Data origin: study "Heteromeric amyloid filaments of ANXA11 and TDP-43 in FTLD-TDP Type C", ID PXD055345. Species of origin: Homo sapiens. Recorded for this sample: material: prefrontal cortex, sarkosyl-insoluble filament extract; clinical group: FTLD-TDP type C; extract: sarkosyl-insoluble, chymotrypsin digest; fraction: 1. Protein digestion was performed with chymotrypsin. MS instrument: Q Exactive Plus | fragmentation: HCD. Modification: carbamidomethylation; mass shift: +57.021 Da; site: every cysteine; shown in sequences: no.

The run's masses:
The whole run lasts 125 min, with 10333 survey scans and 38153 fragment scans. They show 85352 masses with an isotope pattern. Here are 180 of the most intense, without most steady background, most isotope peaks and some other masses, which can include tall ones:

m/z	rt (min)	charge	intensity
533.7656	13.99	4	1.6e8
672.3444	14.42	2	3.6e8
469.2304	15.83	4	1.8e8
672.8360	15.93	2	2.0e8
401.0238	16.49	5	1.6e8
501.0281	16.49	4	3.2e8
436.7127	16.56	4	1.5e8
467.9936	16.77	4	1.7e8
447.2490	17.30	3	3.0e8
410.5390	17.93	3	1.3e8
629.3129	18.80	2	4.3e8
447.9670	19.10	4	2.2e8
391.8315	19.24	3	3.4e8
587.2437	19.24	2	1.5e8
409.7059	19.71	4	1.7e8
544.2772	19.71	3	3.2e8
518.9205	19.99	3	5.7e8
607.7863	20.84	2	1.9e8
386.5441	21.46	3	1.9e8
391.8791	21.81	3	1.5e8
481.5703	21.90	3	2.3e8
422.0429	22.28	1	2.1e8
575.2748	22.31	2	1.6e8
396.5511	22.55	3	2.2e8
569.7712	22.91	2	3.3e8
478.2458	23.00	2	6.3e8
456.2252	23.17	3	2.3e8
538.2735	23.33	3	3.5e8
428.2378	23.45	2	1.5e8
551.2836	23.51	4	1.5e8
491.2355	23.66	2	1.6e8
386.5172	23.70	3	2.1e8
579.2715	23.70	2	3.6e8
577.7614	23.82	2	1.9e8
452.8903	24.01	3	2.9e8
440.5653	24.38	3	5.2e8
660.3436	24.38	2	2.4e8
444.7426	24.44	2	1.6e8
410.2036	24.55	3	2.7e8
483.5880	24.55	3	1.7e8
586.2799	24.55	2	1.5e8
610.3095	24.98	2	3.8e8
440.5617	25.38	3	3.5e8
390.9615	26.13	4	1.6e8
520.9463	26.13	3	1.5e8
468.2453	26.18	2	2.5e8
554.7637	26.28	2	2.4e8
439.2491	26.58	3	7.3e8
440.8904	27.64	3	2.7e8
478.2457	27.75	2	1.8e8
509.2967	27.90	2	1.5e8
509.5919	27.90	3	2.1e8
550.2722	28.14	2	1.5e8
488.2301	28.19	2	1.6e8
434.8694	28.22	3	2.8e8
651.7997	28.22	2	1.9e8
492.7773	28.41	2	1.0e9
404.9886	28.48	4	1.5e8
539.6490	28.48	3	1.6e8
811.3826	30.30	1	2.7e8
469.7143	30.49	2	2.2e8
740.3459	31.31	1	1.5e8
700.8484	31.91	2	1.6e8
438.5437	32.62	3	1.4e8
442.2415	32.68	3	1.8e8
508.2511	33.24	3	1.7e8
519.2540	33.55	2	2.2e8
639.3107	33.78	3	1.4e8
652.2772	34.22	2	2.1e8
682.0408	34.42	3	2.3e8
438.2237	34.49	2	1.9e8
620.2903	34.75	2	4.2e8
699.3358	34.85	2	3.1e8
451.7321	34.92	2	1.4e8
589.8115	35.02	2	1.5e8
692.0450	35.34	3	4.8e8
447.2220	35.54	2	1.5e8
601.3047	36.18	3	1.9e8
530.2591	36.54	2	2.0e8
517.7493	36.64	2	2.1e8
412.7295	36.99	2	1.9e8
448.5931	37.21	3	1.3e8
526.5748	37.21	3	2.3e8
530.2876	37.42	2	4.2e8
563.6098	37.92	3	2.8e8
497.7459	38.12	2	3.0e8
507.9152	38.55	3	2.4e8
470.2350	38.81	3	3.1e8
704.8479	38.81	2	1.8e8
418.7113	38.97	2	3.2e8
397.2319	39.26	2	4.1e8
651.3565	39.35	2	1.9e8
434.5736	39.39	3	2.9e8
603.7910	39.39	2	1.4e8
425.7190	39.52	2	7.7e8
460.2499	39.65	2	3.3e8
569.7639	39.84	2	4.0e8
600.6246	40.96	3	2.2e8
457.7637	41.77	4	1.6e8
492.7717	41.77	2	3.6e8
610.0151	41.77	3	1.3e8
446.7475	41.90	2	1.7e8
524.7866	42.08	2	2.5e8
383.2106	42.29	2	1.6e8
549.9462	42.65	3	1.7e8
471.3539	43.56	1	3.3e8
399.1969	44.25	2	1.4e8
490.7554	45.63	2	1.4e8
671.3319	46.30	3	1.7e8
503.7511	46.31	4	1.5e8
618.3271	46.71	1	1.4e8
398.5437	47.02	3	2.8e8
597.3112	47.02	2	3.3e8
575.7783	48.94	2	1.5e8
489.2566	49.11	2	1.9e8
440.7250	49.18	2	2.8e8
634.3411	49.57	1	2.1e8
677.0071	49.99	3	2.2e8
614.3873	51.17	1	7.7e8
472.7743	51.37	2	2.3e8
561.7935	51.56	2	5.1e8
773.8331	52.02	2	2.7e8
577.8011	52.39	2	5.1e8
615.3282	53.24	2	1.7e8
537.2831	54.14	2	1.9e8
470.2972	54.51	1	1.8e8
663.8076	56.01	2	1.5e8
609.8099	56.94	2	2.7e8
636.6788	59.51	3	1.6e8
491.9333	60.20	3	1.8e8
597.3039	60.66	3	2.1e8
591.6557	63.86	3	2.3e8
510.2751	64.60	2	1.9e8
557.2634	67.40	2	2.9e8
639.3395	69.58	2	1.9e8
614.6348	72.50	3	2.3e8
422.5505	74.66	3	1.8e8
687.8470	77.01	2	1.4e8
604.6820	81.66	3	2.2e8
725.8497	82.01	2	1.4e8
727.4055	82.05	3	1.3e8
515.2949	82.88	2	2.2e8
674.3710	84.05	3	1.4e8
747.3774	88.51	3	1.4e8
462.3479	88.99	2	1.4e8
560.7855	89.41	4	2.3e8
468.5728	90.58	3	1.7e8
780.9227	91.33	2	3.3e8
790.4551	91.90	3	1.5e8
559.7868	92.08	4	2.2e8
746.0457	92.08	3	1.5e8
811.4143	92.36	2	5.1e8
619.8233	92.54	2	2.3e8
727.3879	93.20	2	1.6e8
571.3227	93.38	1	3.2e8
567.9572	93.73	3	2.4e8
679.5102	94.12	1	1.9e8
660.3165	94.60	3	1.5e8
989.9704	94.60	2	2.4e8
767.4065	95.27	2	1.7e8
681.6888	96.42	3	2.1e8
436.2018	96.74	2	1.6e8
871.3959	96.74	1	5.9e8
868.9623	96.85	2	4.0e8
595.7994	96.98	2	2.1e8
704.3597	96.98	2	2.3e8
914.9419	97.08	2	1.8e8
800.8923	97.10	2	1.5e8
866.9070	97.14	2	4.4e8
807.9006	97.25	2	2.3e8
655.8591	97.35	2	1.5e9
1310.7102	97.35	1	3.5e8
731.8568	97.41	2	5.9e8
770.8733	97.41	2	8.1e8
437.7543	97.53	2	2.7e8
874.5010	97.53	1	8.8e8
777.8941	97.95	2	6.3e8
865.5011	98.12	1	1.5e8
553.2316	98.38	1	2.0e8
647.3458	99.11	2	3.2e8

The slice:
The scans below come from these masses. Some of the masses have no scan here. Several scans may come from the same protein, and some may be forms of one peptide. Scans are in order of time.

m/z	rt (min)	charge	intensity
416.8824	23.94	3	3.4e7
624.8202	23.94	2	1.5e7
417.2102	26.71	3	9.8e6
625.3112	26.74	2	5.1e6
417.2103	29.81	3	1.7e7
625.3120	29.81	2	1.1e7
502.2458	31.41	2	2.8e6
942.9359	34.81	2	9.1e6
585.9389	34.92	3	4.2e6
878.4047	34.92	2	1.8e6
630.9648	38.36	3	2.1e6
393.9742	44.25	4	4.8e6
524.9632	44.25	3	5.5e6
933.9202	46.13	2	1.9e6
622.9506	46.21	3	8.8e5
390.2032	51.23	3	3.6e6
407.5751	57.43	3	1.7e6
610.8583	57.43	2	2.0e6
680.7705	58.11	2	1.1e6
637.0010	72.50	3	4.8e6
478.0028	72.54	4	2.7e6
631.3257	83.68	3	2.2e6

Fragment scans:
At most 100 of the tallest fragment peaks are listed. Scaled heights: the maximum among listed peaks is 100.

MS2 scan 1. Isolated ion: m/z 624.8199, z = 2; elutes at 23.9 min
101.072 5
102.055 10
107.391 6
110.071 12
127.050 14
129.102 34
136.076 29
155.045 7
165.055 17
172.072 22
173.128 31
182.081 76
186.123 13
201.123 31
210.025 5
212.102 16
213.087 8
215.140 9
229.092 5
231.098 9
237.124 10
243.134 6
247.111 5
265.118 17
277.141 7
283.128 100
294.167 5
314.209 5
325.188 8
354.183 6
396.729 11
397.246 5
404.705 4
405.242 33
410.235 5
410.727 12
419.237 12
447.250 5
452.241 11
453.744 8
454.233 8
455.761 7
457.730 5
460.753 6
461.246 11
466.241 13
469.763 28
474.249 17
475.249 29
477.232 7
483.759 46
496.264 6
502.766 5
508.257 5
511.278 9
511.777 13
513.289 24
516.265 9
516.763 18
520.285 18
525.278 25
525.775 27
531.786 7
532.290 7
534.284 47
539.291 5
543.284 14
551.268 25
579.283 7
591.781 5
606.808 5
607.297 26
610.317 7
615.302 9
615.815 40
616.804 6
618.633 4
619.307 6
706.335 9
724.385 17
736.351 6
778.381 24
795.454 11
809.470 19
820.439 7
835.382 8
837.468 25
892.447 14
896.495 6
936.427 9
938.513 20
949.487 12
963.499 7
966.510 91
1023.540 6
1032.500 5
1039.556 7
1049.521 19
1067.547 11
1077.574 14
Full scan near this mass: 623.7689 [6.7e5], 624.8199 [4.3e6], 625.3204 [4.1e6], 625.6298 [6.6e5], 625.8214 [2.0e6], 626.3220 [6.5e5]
Annotation: E immonium (102.055); Y immonium (136.076); b2-NH3 (155.045); b2 (172.072); y1 (182.081); int(GK) (186.123); int(PN) (212.102); int(ET-H2O) (213.087); int(LE-CO) (215.140); b3 (229.092); int(ET) (231.098); int(LE) (243.134); y2-H2O (265.118); y2 (283.128); int(PNL) (325.188); b7-NH3++ (354.183); b8-H2O++ (410.235); b8-NH3++ (410.727); b8++ (419.237); int(PNLE) (454.233); b9-NH3++ (475.249); b9++ (483.759); b5-NH3 (496.264); b5 (513.289); b10-H2O++ (525.278); b10-NH3++ (525.775); b10++ (534.284); y9++ (539.291); parent-H2O++ (615.815); b7 (724.385); y6 (736.351); a8 (809.470); b8-NH3 (820.439); b8 (837.468); y7 (892.447); a9 (938.513); b9-NH3 (949.487); b9 (966.510); y9 (1077.574)
Ranking:
* GNGKRPNLETY	99%
Source protein: Ganglioside-induced differentiation-associated protein 1 (GDAP1, Q8TB36)

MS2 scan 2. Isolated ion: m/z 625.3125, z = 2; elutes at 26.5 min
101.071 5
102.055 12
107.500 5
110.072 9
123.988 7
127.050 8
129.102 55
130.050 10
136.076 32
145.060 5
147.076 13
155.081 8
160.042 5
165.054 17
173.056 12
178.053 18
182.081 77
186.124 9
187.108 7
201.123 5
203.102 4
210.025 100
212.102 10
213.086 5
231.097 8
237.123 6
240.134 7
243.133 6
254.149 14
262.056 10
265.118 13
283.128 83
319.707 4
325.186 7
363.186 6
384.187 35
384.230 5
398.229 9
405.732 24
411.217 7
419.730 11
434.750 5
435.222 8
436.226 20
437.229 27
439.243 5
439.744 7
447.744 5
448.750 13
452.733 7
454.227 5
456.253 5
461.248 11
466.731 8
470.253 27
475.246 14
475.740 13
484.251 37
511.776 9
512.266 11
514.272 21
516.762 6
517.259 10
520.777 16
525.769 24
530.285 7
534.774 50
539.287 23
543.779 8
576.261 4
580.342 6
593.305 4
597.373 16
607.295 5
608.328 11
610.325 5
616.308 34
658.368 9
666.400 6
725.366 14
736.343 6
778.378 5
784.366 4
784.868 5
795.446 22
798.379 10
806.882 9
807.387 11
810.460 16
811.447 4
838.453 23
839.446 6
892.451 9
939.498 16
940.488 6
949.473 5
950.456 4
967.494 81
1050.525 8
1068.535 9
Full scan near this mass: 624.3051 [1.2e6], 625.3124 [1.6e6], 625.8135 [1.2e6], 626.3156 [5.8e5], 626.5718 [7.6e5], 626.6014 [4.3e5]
Compared with scan 1, this peptide measures about 0.99 Da heavier. Recurring here: that scan's y1, y2, y6, y7 and y9++. Shifted by that mass, divided by the ion's charge: that scan's b2 to 173.056, b5 to 514.272, b7 to 725.366, b8 to 838.453, b8++ to 419.730.
Annotation: E immonium (102.055); Y immonium (136.076); a2 (145.060); b2 (173.056); y1 (182.081); int(GK) (186.124); int(ET-CO) (203.102); int(PN) (212.102); int(ET-H2O) (213.086); int(ET) (231.097); int(LE) (243.133); y2-H2O (265.118); y2 (283.128); int(PNL) (325.186); b7++ (363.186); b8-NH3++ (411.217); b8++ (419.730); int(PNLE) (454.227); b9-H2O++ (475.246); b9-NH3++ (475.740); b9++ (484.251); b5 (514.272); b10-H2O++ (525.769); y9-H2O++ (530.285); b10++ (534.774); y9++ (539.287); parent-H2O++ (616.308); b7 (725.366); y6 (736.343); a8 (810.460); b8 (838.453); y7 (892.451); a9 (939.498); b9 (967.494); b10-H2O (1050.525); b10 (1068.535)
Ranking:
* GN[Deamidated]GKRPNLETY	98%
Source protein: Ganglioside-induced differentiation-associated protein 1 (GDAP1, Q8TB36)

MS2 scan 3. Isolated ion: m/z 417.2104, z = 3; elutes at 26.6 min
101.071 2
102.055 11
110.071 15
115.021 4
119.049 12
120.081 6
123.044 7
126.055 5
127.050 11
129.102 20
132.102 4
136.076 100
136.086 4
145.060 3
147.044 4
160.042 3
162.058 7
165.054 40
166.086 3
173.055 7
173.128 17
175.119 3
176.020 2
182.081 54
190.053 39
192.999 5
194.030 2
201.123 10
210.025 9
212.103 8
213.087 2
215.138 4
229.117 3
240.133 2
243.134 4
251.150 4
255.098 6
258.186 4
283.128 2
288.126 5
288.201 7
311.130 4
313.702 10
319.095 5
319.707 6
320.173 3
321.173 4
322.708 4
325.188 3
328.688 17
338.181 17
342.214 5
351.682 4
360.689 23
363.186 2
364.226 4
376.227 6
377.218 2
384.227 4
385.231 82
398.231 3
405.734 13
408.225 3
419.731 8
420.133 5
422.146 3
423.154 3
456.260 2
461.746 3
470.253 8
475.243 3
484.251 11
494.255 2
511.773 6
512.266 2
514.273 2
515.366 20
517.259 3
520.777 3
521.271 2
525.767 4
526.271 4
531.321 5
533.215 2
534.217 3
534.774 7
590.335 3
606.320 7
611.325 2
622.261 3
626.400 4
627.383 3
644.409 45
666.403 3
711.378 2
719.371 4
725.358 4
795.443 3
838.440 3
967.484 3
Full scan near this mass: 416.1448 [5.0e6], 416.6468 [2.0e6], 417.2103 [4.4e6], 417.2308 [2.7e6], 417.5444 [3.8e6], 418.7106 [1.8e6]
Same neutral mass as scan 2, in a different charge state and at about the same time. The peaks in common include scan 2's b5, b7++, b8++, b9, b9++, b10++, y1 and y2.
Annotation: E immonium (102.055); Y immonium (136.076); a2 (145.060); b2 (173.055); y1 (182.081); y2 (283.128); int(PNL) (325.188); b7++ (363.186); b8++ (419.731); b9-H2O++ (475.243); b9++ (484.251); b5 (514.273); b10-H2O++ (525.767); b10-H2O++ iso1 (526.271); b10++ (534.774); b6 (611.325); b9 (967.484)
Ranking:
* GN[Deamidated]GKRPNLETY	98%
Source protein: Ganglioside-induced differentiation-associated protein 1 (GDAP1, Q8TB36)

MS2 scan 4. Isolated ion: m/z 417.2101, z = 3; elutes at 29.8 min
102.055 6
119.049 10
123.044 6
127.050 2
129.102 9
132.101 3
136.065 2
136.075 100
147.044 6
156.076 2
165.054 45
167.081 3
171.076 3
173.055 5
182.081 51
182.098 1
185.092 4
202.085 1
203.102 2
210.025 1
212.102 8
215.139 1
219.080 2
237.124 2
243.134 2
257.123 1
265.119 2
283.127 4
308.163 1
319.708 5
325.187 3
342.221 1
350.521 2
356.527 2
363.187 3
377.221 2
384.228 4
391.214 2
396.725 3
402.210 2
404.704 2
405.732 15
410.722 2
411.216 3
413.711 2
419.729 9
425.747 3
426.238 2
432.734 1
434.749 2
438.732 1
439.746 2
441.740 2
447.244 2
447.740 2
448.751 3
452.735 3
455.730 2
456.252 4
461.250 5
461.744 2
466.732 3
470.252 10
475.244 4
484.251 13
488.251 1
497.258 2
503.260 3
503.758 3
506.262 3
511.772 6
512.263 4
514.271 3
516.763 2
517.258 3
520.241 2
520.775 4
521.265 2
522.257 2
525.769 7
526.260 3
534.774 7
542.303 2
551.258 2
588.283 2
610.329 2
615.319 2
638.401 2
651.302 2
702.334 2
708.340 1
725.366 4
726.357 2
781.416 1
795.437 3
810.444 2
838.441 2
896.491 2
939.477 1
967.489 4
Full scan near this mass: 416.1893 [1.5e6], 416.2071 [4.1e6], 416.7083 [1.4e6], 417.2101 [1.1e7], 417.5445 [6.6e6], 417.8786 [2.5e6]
The same precursor as scan 3, but 3 min later. Shared peaks include that scan's b5, b7++, b8++, b9, b9++, b10++, y1 and y2.
Annotation: E immonium (102.055); Y immonium (136.075); b4-NH3++ (171.076); b2 (173.055); y1 (182.081); int(PN) (212.102); int(LE-CO) (215.139); int(LE) (243.134); y2-H2O (265.119); y2 (283.127); int(PNL) (325.187); int(GKR) (342.221); b7++ (363.187); b8-H2O++ (410.722); b8-NH3++ (411.216); b8++ (419.729); b9-H2O++ (475.244); b9++ (484.251); b5 (514.271); b10-H2O++ (525.769); b10-NH3++ (526.260); b10++ (534.774); y10-NH3++ (588.283); b7-NH3 (708.340); b7 (725.366); b8 (838.441); b9 (967.489)
Ranking:
* GN[Deamidated]GKRPNLETY	98%
Source protein: Ganglioside-induced differentiation-associated protein 1 (GDAP1, Q8TB36)

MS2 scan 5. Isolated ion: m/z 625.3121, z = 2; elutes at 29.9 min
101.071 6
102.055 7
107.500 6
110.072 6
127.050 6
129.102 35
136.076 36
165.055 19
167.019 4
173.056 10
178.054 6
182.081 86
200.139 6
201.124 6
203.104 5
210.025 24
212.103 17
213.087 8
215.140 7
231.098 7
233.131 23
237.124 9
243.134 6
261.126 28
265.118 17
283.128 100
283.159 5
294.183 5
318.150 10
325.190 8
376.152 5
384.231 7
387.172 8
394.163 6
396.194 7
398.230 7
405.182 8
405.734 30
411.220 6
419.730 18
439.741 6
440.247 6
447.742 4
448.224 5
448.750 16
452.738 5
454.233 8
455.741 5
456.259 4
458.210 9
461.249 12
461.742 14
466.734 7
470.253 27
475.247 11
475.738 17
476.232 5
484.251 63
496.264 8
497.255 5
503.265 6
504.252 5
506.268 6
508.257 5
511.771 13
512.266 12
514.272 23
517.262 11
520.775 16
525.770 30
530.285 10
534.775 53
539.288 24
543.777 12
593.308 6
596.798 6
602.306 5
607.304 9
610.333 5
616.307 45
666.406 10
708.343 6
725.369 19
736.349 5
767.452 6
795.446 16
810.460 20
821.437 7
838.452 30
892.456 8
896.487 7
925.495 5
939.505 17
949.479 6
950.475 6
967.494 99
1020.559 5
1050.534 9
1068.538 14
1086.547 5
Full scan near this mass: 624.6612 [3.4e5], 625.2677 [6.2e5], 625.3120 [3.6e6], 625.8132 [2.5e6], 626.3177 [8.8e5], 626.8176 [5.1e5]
Same neutral mass as scan 3, at another charge, but 3 min later. Recurring here: that scan's b2, b5, b8++, b9, b9++, b10++, y1 and y2.
Annotation: E immonium (102.055); Y immonium (136.076); b2 (173.056); y1 (182.081); int(ET-CO) (203.104); int(PN) (212.103); int(ET-H2O) (213.087); int(LE-CO) (215.140); int(ET) (231.098); int(LE) (243.134); y2-H2O (265.118); y2 (283.128); y3-H2O (394.163); b8-NH3++ (411.220); b8++ (419.730); b9-H2O++ (475.247); b9-NH3++ (475.738); b9++ (484.251); b5-H2O (496.264); b5 (514.272); b10-H2O++ (525.770); y9-H2O++ (530.285); b10++ (534.775); y9++ (539.288); y10++ (596.798); parent-H2O++ (616.307); b7-NH3 (708.343); b7 (725.369); y6 (736.349); a8 (810.460); b8 (838.452); y7 (892.456); a9 (939.505); b9-H2O (949.479); b9-NH3 (950.475); b9 (967.494); b10-H2O (1050.534); b10 (1068.538)
Ranking:
* GN[Deamidated]GKRPNLETY	99%
Source protein: Ganglioside-induced differentiation-associated protein 1 (GDAP1, Q8TB36)

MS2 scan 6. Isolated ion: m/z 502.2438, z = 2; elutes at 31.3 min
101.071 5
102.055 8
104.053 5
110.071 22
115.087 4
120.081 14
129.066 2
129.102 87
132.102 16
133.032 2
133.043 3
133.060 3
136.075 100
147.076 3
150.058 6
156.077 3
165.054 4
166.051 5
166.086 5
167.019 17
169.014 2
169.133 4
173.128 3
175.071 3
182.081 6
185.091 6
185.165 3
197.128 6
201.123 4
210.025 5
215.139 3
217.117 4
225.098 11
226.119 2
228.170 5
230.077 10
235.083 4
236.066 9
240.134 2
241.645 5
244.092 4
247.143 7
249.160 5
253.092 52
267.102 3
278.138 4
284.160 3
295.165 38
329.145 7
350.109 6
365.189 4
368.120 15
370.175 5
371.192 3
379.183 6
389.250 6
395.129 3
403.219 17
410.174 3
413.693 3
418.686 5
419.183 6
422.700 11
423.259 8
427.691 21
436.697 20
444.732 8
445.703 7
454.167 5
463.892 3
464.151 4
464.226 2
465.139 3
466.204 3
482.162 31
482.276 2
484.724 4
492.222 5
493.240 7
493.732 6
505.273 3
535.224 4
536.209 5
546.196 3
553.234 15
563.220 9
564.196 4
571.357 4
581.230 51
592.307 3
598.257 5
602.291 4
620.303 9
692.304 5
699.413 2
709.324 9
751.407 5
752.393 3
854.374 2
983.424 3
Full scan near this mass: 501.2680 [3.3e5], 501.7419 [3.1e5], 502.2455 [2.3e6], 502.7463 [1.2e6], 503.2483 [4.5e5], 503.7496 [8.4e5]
Annotation: H immonium (110.071); y1 (132.102); Y immonium (136.075); a2 (225.098); int(VK) (228.170); int(DN) (230.077); b2-H2O (235.083); b2 (253.092); y2 (295.165); int(DNV) (329.145); b3-H2O (350.109); b3 (368.120); y3 (423.259); b7-H2O++ (427.691); b7++ (436.697); y7++ (444.732); a4 (454.167); b4-H2O (464.151); b4-NH3 (465.139); int(HDNV) (466.204); b4 (482.162); parent-H2O++ (493.240); parent-NH3++ (493.732); int(NVKY) (505.273); a5 (553.234); b5-H2O (563.220); b5 (581.230); b6-NH3 (692.304); b6 (709.324); b7-H2O (854.374)
Ranking:
* DHDNVKYL	99%
Source protein: Ganglioside-induced differentiation-associated protein 1 (GDAP1, Q8TB36)

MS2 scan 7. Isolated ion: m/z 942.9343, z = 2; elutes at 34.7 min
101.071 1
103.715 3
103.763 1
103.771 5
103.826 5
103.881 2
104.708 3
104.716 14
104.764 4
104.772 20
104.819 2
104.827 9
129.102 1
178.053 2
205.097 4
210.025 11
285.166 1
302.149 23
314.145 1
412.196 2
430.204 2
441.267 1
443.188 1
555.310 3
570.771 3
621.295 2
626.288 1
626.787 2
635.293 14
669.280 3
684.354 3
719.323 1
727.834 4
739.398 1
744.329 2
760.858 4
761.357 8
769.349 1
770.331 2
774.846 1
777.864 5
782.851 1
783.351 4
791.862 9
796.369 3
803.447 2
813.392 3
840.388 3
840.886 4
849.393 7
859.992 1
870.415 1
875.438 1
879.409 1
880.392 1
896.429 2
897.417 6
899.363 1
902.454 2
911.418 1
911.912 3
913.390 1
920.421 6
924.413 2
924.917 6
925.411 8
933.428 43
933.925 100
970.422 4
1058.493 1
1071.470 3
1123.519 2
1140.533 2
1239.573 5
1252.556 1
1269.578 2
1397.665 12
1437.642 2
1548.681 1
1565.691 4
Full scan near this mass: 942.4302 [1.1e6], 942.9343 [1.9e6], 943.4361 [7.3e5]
Annotation: a1 (101.071); y1 (205.097); b2 (285.166); y2 (302.149); int(GQQ) (314.145); y3-H2O (412.196); y3 (430.204); b3 (441.267); int(EGQQ) (443.188); b4 (555.310); b9++ (570.771); b10-H2O++ (626.288); b10-H2O++ iso1 (626.787); b10++ (635.293); int(PEEGQQ) (669.280); b5 (684.354); b12-NH3++ (719.323); b12++ (727.834); y6 (744.329); b13-H2O++ (782.851); b13-NH3++ (783.351); b13++ (791.862); b6-NH3 (796.369); b6 (813.392); b14++ (840.388); b14++ iso1 (840.886); b7-H2O (896.429); b7-NH3 (897.417); parent-H2O++ (933.428); parent-NH3++ (933.925); y8 (970.422); y9 (1071.470); b9-NH3 (1123.519); b9 (1140.533); b10-NH3 (1252.556); b10 (1269.578); b12-NH3 (1437.642); b13-NH3 (1565.691)
Ranking:
* QRRNEETPEEGQQPW isolated at M+1	99%
Source protein: Ganglioside-induced differentiation-associated protein 1 (GDAP1, Q8TB36)

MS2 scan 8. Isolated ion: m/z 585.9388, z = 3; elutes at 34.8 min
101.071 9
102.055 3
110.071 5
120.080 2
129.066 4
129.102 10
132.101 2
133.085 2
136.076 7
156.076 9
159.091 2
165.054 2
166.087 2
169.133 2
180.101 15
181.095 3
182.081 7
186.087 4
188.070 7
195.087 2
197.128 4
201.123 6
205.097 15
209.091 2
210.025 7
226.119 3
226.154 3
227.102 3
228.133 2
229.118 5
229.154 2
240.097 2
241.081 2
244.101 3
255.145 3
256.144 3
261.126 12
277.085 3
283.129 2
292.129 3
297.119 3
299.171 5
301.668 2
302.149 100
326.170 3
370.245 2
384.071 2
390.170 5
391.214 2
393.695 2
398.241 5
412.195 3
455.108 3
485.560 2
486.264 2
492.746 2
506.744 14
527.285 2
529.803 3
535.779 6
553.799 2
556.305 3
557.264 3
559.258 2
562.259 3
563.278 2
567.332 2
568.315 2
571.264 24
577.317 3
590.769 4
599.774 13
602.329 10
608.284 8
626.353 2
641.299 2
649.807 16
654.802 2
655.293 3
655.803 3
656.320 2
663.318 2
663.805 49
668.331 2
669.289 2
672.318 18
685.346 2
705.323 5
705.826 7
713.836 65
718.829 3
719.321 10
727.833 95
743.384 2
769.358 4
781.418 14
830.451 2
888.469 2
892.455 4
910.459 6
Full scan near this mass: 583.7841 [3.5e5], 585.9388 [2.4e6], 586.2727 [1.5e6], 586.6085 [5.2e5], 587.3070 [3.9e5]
Annotation: Q immonium (101.071); E immonium (102.055); W immonium (159.091); int(GQ) (186.087); y1 (205.097); int(PE-H2O) (209.091); int(QP) (226.119); int(PE) (227.102); y2 (302.149); b6++ (393.695); y3-H2O (412.195); b8++ (506.744); b9-H2O++ (562.259); b9++ (571.264); b10-H2O++ (590.769); b10++ (599.774); b11-H2O++ (654.802); b11-NH3++ (655.293); b11++ (663.805); b12-H2O++ (718.829); b12-NH3++ (719.321); b12++ (727.833); b6-NH3 (769.358)
Ranking:
* RRNEETPEEGQQPW	99%
Source protein: Ganglioside-induced differentiation-associated protein 1 (GDAP1, Q8TB36)

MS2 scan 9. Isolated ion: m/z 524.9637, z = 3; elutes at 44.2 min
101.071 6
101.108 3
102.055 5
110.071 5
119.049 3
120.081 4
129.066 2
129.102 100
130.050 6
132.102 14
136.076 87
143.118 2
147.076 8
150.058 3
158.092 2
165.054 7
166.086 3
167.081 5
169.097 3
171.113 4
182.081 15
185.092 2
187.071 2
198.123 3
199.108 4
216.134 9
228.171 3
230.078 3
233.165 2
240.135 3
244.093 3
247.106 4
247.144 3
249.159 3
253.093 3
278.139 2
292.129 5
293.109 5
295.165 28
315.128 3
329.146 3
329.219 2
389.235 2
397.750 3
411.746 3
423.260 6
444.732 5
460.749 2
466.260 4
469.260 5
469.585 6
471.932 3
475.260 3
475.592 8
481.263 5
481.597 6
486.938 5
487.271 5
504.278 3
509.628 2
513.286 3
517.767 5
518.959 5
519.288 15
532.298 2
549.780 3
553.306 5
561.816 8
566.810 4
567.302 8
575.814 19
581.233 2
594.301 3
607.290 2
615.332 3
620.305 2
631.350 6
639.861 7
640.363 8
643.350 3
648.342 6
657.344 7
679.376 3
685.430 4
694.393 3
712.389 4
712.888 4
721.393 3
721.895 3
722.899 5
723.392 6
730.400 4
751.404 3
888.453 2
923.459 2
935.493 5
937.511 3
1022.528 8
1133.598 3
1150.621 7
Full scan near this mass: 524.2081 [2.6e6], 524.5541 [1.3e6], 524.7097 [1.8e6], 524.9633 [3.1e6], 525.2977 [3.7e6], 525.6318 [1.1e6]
Relative to scan 6, this peptide measures about 569.40 Da heavier. Recurring here: that scan's y1, y2, y3 and y7++. Shifted by that mass, divided by the ion's charge: scan 6's b3 to 937.511 (b8 here), b5 to 1150.621 (b10 here), b7++ to 721.393 (b12++ here).
Annotation: a1 (101.108); H immonium (110.071); y1 (132.102); Y immonium (136.076); b2-H2O (198.123); b2-NH3 (199.108); b2 (216.134); int(VK) (228.171); int(DN) (230.078); int(DH) (253.093); y2 (295.165); int(DNV) (329.146); int(SKL) (329.219); b7++ (411.746); y3 (423.260); y7++ (444.732); b8-NH3++ (460.749); b8++ (469.260); b9-NH3++ (517.767); parent-H2O+++ (518.959); parent-NH3+++ (519.288); y9-H2O++ (549.780); b10-H2O++ (566.810); b10-NH3++ (567.302); b10++ (575.814); y10++ (615.332); b11-NH3++ (631.350); b11++ (639.861); b11++ iso1 (640.363); y11++ (679.376); b6 (685.430); b12-H2O++ (712.389); b12-H2O++ iso1 (712.888); b12++ (721.393); b12++ iso1 (721.895); y12++ (722.899); y6 (751.404); y7 (888.453); b8 (937.511); b10-NH3 (1133.598); b10 (1150.621)
Ranking:
* KSKLLDHDNVKYL	99%
Source protein: Ganglioside-induced differentiation-associated protein 1 (GDAP1, Q8TB36)

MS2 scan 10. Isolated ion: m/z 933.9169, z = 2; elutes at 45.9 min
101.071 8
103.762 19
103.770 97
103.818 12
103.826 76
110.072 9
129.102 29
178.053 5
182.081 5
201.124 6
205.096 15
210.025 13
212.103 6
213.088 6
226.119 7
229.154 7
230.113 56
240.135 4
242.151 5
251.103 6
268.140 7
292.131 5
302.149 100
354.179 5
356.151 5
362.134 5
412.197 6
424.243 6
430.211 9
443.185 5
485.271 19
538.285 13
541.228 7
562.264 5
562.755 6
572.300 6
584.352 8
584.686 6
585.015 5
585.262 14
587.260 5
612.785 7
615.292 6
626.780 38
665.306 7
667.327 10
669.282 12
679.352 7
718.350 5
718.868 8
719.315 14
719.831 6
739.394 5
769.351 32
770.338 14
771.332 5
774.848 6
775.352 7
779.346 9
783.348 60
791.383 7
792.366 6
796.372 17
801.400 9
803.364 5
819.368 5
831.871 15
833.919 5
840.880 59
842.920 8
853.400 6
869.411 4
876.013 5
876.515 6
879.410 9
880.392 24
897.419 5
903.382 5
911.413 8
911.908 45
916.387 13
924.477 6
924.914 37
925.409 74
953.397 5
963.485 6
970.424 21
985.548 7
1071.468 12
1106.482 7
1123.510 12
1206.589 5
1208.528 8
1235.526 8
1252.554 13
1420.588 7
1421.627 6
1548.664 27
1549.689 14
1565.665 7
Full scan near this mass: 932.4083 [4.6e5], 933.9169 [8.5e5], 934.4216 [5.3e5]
Relative to scan 8, this peptide measures about 111.02 Da heavier. Recurring here: scan 8's y1 and y2. Moved by the same mass, divided by the ion's charge: that scan's b8++ to 562.264 (b9++ here), b9++ to 626.780 (b10++ here), b11++ to 719.315 (b12++ here), b12++ to 783.348 (b13++ here).
Annotation: Q immonium (101.071); y1 (205.096); int(QP) (226.119); b2 (268.140); y2 (302.149); int(QQP) (354.179); y3-H2O (412.197); b3 (424.243); y3 (430.211); int(EGQQ) (443.185); b4 (538.285); b9++ (562.264); y5 (615.292); b10++ (626.780); b5 (667.327); int(PEEGQQ) (669.282); b12++ (719.315); b13-NH3++ (774.848); b13-NH3++ iso1 (775.352); b6-NH3 (779.346); b13++ (783.348); b6 (796.372); b14++ (831.871); y14-H2O++ (869.411); b7-H2O (879.410); b7-NH3 (880.392); b7 (897.419); parent-H2O++ (924.914); parent-NH3++ (925.409); y8-NH3 (953.397); y8 (970.424); y9 (1071.468); b9-NH3 (1106.482); b9 (1123.510); b10-NH3 (1235.526); b10 (1252.554); b12-NH3 (1420.588); b13-NH3 (1548.664); b13 (1565.665)
Ranking:
* [Gln->pyro-Glu]-QRRNEETPEEGQQPW	99%
Source protein: Ganglioside-induced differentiation-associated protein 1 (GDAP1, Q8TB36)

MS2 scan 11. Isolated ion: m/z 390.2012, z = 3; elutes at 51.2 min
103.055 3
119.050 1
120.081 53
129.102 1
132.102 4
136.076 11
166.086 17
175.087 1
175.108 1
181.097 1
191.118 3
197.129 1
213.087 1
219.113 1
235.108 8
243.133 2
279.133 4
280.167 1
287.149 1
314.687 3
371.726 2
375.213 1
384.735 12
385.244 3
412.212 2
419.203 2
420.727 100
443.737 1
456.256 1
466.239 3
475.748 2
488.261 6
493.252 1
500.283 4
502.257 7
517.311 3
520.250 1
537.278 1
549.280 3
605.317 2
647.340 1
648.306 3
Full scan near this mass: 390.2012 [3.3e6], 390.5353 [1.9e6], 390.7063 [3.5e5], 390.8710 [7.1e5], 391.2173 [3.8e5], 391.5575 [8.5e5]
Annotation: F immonium (120.081); Y immonium (136.076); y1 (166.086); a2 (191.118); int(PN[Deamidated]) (213.087); b2 (219.113); b5++ (314.687); b3 (375.213); b7-NH3++ (412.212); b7++ (420.727); int(PRPN[Deamidated]) (466.239); y7++ (475.748); b8-H2O++ (493.252); b8++ (502.257); y8++ (549.280)
Ranking:
* AFRPRPN[Deamidated]YF	98%
Source protein: Ganglioside-induced differentiation-associated protein 1 (GDAP1, Q8TB36)

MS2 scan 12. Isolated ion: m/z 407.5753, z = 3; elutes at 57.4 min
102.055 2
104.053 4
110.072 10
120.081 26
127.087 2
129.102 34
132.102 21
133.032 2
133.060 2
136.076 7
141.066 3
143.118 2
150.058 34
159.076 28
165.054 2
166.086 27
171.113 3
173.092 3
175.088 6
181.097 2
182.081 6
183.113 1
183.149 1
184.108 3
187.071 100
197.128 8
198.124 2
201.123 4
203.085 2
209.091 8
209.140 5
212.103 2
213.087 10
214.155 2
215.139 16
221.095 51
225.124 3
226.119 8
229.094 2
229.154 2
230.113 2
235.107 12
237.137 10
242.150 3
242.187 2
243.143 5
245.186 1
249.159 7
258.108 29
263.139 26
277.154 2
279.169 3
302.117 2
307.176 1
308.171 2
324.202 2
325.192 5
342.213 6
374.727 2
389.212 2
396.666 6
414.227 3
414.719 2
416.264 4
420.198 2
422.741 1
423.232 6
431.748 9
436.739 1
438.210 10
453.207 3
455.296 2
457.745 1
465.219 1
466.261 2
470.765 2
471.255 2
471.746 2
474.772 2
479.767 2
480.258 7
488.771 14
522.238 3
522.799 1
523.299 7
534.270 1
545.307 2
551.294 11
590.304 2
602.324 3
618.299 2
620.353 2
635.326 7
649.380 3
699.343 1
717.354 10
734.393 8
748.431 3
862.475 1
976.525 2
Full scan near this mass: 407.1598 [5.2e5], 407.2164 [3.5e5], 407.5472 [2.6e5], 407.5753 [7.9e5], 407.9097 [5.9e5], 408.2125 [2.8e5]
Annotation: H immonium (110.072); y1 (132.102); b2-NH3 (226.119); b2 (243.143); y2 (245.186); b3-H2O (324.202); b6++ (325.192); b3 (342.213); b7++ (374.727); b8-H2O++ (422.741); b8-NH3++ (423.232); b8++ (431.748); b4 (455.296); b9-H2O++ (479.767); b9-NH3++ (480.258); b9++ (488.771); b10++ (545.307); b6 (649.380); b8 (862.475); b9 (976.525)
Ranking:
* NKVLGHVNNIL	99%
Source protein: Ganglioside-induced differentiation-associated protein 1 (GDAP1, Q8TB36)

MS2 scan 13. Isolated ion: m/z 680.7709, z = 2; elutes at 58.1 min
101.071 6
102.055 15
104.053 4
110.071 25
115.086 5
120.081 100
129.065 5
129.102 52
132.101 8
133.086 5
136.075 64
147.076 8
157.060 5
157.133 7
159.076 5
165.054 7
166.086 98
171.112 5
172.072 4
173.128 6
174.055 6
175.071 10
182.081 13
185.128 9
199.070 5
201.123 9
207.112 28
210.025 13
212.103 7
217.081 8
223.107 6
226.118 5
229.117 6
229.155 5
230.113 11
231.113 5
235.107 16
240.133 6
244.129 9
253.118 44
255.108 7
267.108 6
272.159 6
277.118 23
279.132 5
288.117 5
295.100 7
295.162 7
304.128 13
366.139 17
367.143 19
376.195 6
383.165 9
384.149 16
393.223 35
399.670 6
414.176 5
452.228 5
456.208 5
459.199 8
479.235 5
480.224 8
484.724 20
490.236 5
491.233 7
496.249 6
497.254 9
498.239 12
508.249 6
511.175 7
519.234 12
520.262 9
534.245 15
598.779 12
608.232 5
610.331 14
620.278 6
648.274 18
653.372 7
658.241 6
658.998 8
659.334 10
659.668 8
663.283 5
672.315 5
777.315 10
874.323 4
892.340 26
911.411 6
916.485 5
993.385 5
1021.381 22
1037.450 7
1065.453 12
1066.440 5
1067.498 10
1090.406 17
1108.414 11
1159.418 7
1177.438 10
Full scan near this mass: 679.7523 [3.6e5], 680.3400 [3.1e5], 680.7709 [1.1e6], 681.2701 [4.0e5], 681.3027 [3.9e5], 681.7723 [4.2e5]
Annotation: E immonium (102.055); H immonium (110.071); F immonium (120.081); Y immonium (136.075); int(SS-CO) (147.076); int(SS-H2O) (157.060); y1 (166.086); int(SS) (175.071); int(ES-H2O) (199.070); a2 (207.112); int(ES) (217.081); b2 (235.107); y2 (253.118); int(HE) (267.108); int(FHE) (414.176); int(HEED) (511.175); b4 (519.234); a5 (620.278); b5 (648.274); b6 (777.315); b7-H2O (874.323); b7 (892.340); a8 (993.385); b8 (1021.381); b9-H2O (1090.406); b9 (1108.414); b10-H2O (1177.438)
Ranking:
* AYFHEEDESSF	99%
Source protein: Eukaryotic translation initiation factor 3 subunit D (EIF3D, O15371)

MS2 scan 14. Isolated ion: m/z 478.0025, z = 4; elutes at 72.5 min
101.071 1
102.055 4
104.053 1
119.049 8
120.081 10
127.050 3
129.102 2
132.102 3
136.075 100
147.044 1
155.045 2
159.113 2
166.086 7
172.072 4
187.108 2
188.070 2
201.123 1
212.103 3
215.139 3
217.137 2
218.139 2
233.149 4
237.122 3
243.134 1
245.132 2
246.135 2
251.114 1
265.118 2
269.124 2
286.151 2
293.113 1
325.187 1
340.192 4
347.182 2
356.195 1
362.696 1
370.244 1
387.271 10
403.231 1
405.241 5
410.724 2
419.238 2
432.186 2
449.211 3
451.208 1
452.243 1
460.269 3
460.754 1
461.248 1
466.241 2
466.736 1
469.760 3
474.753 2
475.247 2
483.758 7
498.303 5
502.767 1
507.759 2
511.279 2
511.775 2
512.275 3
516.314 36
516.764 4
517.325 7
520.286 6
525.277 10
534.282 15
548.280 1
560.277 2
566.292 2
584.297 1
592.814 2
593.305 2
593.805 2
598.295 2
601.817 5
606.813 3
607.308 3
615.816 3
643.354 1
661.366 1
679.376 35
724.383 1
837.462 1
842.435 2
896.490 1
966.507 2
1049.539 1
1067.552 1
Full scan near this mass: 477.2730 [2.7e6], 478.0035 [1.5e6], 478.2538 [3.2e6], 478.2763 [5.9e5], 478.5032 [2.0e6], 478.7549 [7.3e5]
Relative to scan 1, this peptide measures about 660.36 Da heavier. The peaks in common include that scan's b2, b7, b8, b8++, b9, b9++ and b10++. Moved by the same mass: scan 1's y1 to 842.435 (y6 here).
Annotation: E immonium (102.055); y1 (132.102); Y immonium (136.075); b2-NH3 (155.045); b2 (172.072); int(PN) (212.103); int(LE-CO) (215.139); int(TY-CO) (237.122); int(LE) (243.134); int(TY) (265.118); int(ER) (286.151); int(YE) (293.113); int(PNL) (325.187); y5++ (340.192); b7++ (362.696); y3-NH3 (370.244); y3 (387.271); b8-NH3++ (410.724); b8++ (419.238); int(YER) (449.211); b9-H2O++ (474.753); b9-NH3++ (475.247); b9++ (483.758); y4-H2O (498.303); y4 (516.314); b10-H2O++ (525.277); b10++ (534.282); int(YERV) (548.280); b14+++ (560.277); y9++ (593.305); y9++ iso1 (593.805); b11-H2O++ (606.813); b11++ (615.816); y5-H2O (661.366); y5 (679.376); b7 (724.383); b8 (837.462); y6 (842.435); b9 (966.507); b10-H2O (1049.539); b10 (1067.552)
Ranking:
* GNGKRPNLETYYERVL	99%
Source protein: Ganglioside-induced differentiation-associated protein 1 (GDAP1, Q8TB36)

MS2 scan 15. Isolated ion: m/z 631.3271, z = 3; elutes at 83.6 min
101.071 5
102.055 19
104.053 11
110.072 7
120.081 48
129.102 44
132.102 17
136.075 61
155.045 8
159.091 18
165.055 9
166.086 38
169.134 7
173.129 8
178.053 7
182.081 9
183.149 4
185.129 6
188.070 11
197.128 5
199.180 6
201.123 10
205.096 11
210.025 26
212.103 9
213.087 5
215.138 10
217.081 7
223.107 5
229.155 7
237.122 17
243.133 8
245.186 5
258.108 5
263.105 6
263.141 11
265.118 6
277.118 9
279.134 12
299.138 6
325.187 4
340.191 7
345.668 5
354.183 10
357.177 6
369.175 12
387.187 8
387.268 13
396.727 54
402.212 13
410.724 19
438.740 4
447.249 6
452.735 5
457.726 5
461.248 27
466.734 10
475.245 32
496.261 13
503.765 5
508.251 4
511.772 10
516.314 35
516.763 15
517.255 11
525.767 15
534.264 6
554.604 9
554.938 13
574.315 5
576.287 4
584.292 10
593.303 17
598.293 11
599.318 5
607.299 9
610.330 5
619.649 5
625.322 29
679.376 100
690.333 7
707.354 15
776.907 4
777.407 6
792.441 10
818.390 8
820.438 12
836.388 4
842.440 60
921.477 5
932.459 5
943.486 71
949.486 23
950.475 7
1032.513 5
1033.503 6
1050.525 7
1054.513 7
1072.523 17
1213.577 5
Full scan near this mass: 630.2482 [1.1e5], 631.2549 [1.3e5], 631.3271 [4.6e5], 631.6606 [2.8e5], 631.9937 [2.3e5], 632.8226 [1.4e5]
Compared with scan 14, this peptide measures about 17.02 Da lighter. Recurring here: scan 14's y1, y3, y4, y5, y5++, y6 and y9++. Moved by the same mass, divided by the ion's charge: that scan's b2 to 155.045, b7 to 707.354, b7++ to 354.183, b8 to 820.438, b8++ to 410.724.
Annotation: E immonium (102.055); y1 (132.102); Y immonium (136.075); b2 (155.045); int(PN) (212.103); int(LE-CO) (215.138); int(TY-CO) (237.122); int(LE) (243.133); int(TY) (265.118); int(PNL) (325.187); y5++ (340.191); b7-NH3++ (345.668); b7++ (354.183); int(NLE) (357.177); y3 (387.268); b8-NH3++ (402.212); b8++ (410.724); b9-NH3++ (466.734); b9++ (475.245); b5 (496.261); y4 (516.314); b10-H2O++ (516.763); b10-NH3++ (517.255); b10++ (525.767); b6-NH3 (576.287); y9++ (593.303); b11-H2O++ (598.293); b11++ (607.299); parent-H2O+++ (625.322); y5 (679.376); b7-NH3 (690.333); b7 (707.354); y12++ (776.907); y12++ iso1 (777.407); a8 (792.441); b8 (820.438); y6 (842.440); b9-NH3 (932.459); y7 (943.486); b9 (949.486); b10-H2O (1032.513); b10-NH3 (1033.503); b10 (1050.525); y8-H2O (1054.513); y8 (1072.523); b11 (1213.577)
Ranking:
* GN[Ammonia-loss]GKRPNLETYYERVL	70%
* something unlisted	30%
Source protein: Ganglioside-induced differentiation-associated protein 1 (GDAP1, Q8TB36), if the peptide is right

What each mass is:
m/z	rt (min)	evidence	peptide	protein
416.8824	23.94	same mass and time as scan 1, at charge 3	GNGKRPNLETY	GDAP1
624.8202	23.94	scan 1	GNGKRPNLETY	GDAP1
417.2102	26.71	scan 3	GN[Deamidated]GKRPNLETY	GDAP1
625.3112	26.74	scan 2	GN[Deamidated]GKRPNLETY	GDAP1
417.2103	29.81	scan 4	GN[Deamidated]GKRPNLETY	GDAP1
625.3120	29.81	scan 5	GN[Deamidated]GKRPNLETY	GDAP1
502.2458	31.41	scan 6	DHDNVKYL	GDAP1
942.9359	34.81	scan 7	QRRNEETPEEGQQPW isolated at M+1	GDAP1
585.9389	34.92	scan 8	RRNEETPEEGQQPW	GDAP1
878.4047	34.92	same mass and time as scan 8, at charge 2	RRNEETPEEGQQPW	GDAP1
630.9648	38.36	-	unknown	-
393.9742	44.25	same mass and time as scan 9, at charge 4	KSKLLDHDNVKYL	GDAP1
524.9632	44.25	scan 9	KSKLLDHDNVKYL	GDAP1
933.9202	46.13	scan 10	[Gln->pyro-Glu]-QRRNEETPEEGQQPW	GDAP1
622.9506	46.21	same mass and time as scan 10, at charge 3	[Gln->pyro-Glu]-QRRNEETPEEGQQPW	GDAP1
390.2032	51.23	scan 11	AFRPRPN[Deamidated]YF	GDAP1
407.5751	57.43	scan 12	NKVLGHVNNIL	GDAP1
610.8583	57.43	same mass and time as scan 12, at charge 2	NKVLGHVNNIL	GDAP1
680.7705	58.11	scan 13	AYFHEEDESSF	EIF3D
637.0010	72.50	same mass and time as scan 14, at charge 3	GNGKRPNLETYYERVL	GDAP1
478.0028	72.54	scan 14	GNGKRPNLETYYERVL	GDAP1
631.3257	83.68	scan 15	GN[Ammonia-loss]GKRPNLETYYERVL (uncertain)	GDAP1, if the peptide is right

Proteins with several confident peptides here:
- Scans 1, 2, 3, 4, 5, 6, 7, 8, 9, 10, 11, 12 and 14: 8 peptides of Ganglioside-induced differentiation-associated protein 1 (GDAP1, Q8TB36). These scans cover residues 193-205, 224-238, 269-284, 290-300 and 350-358 of its 358 residues. Scan 15 may belong here too.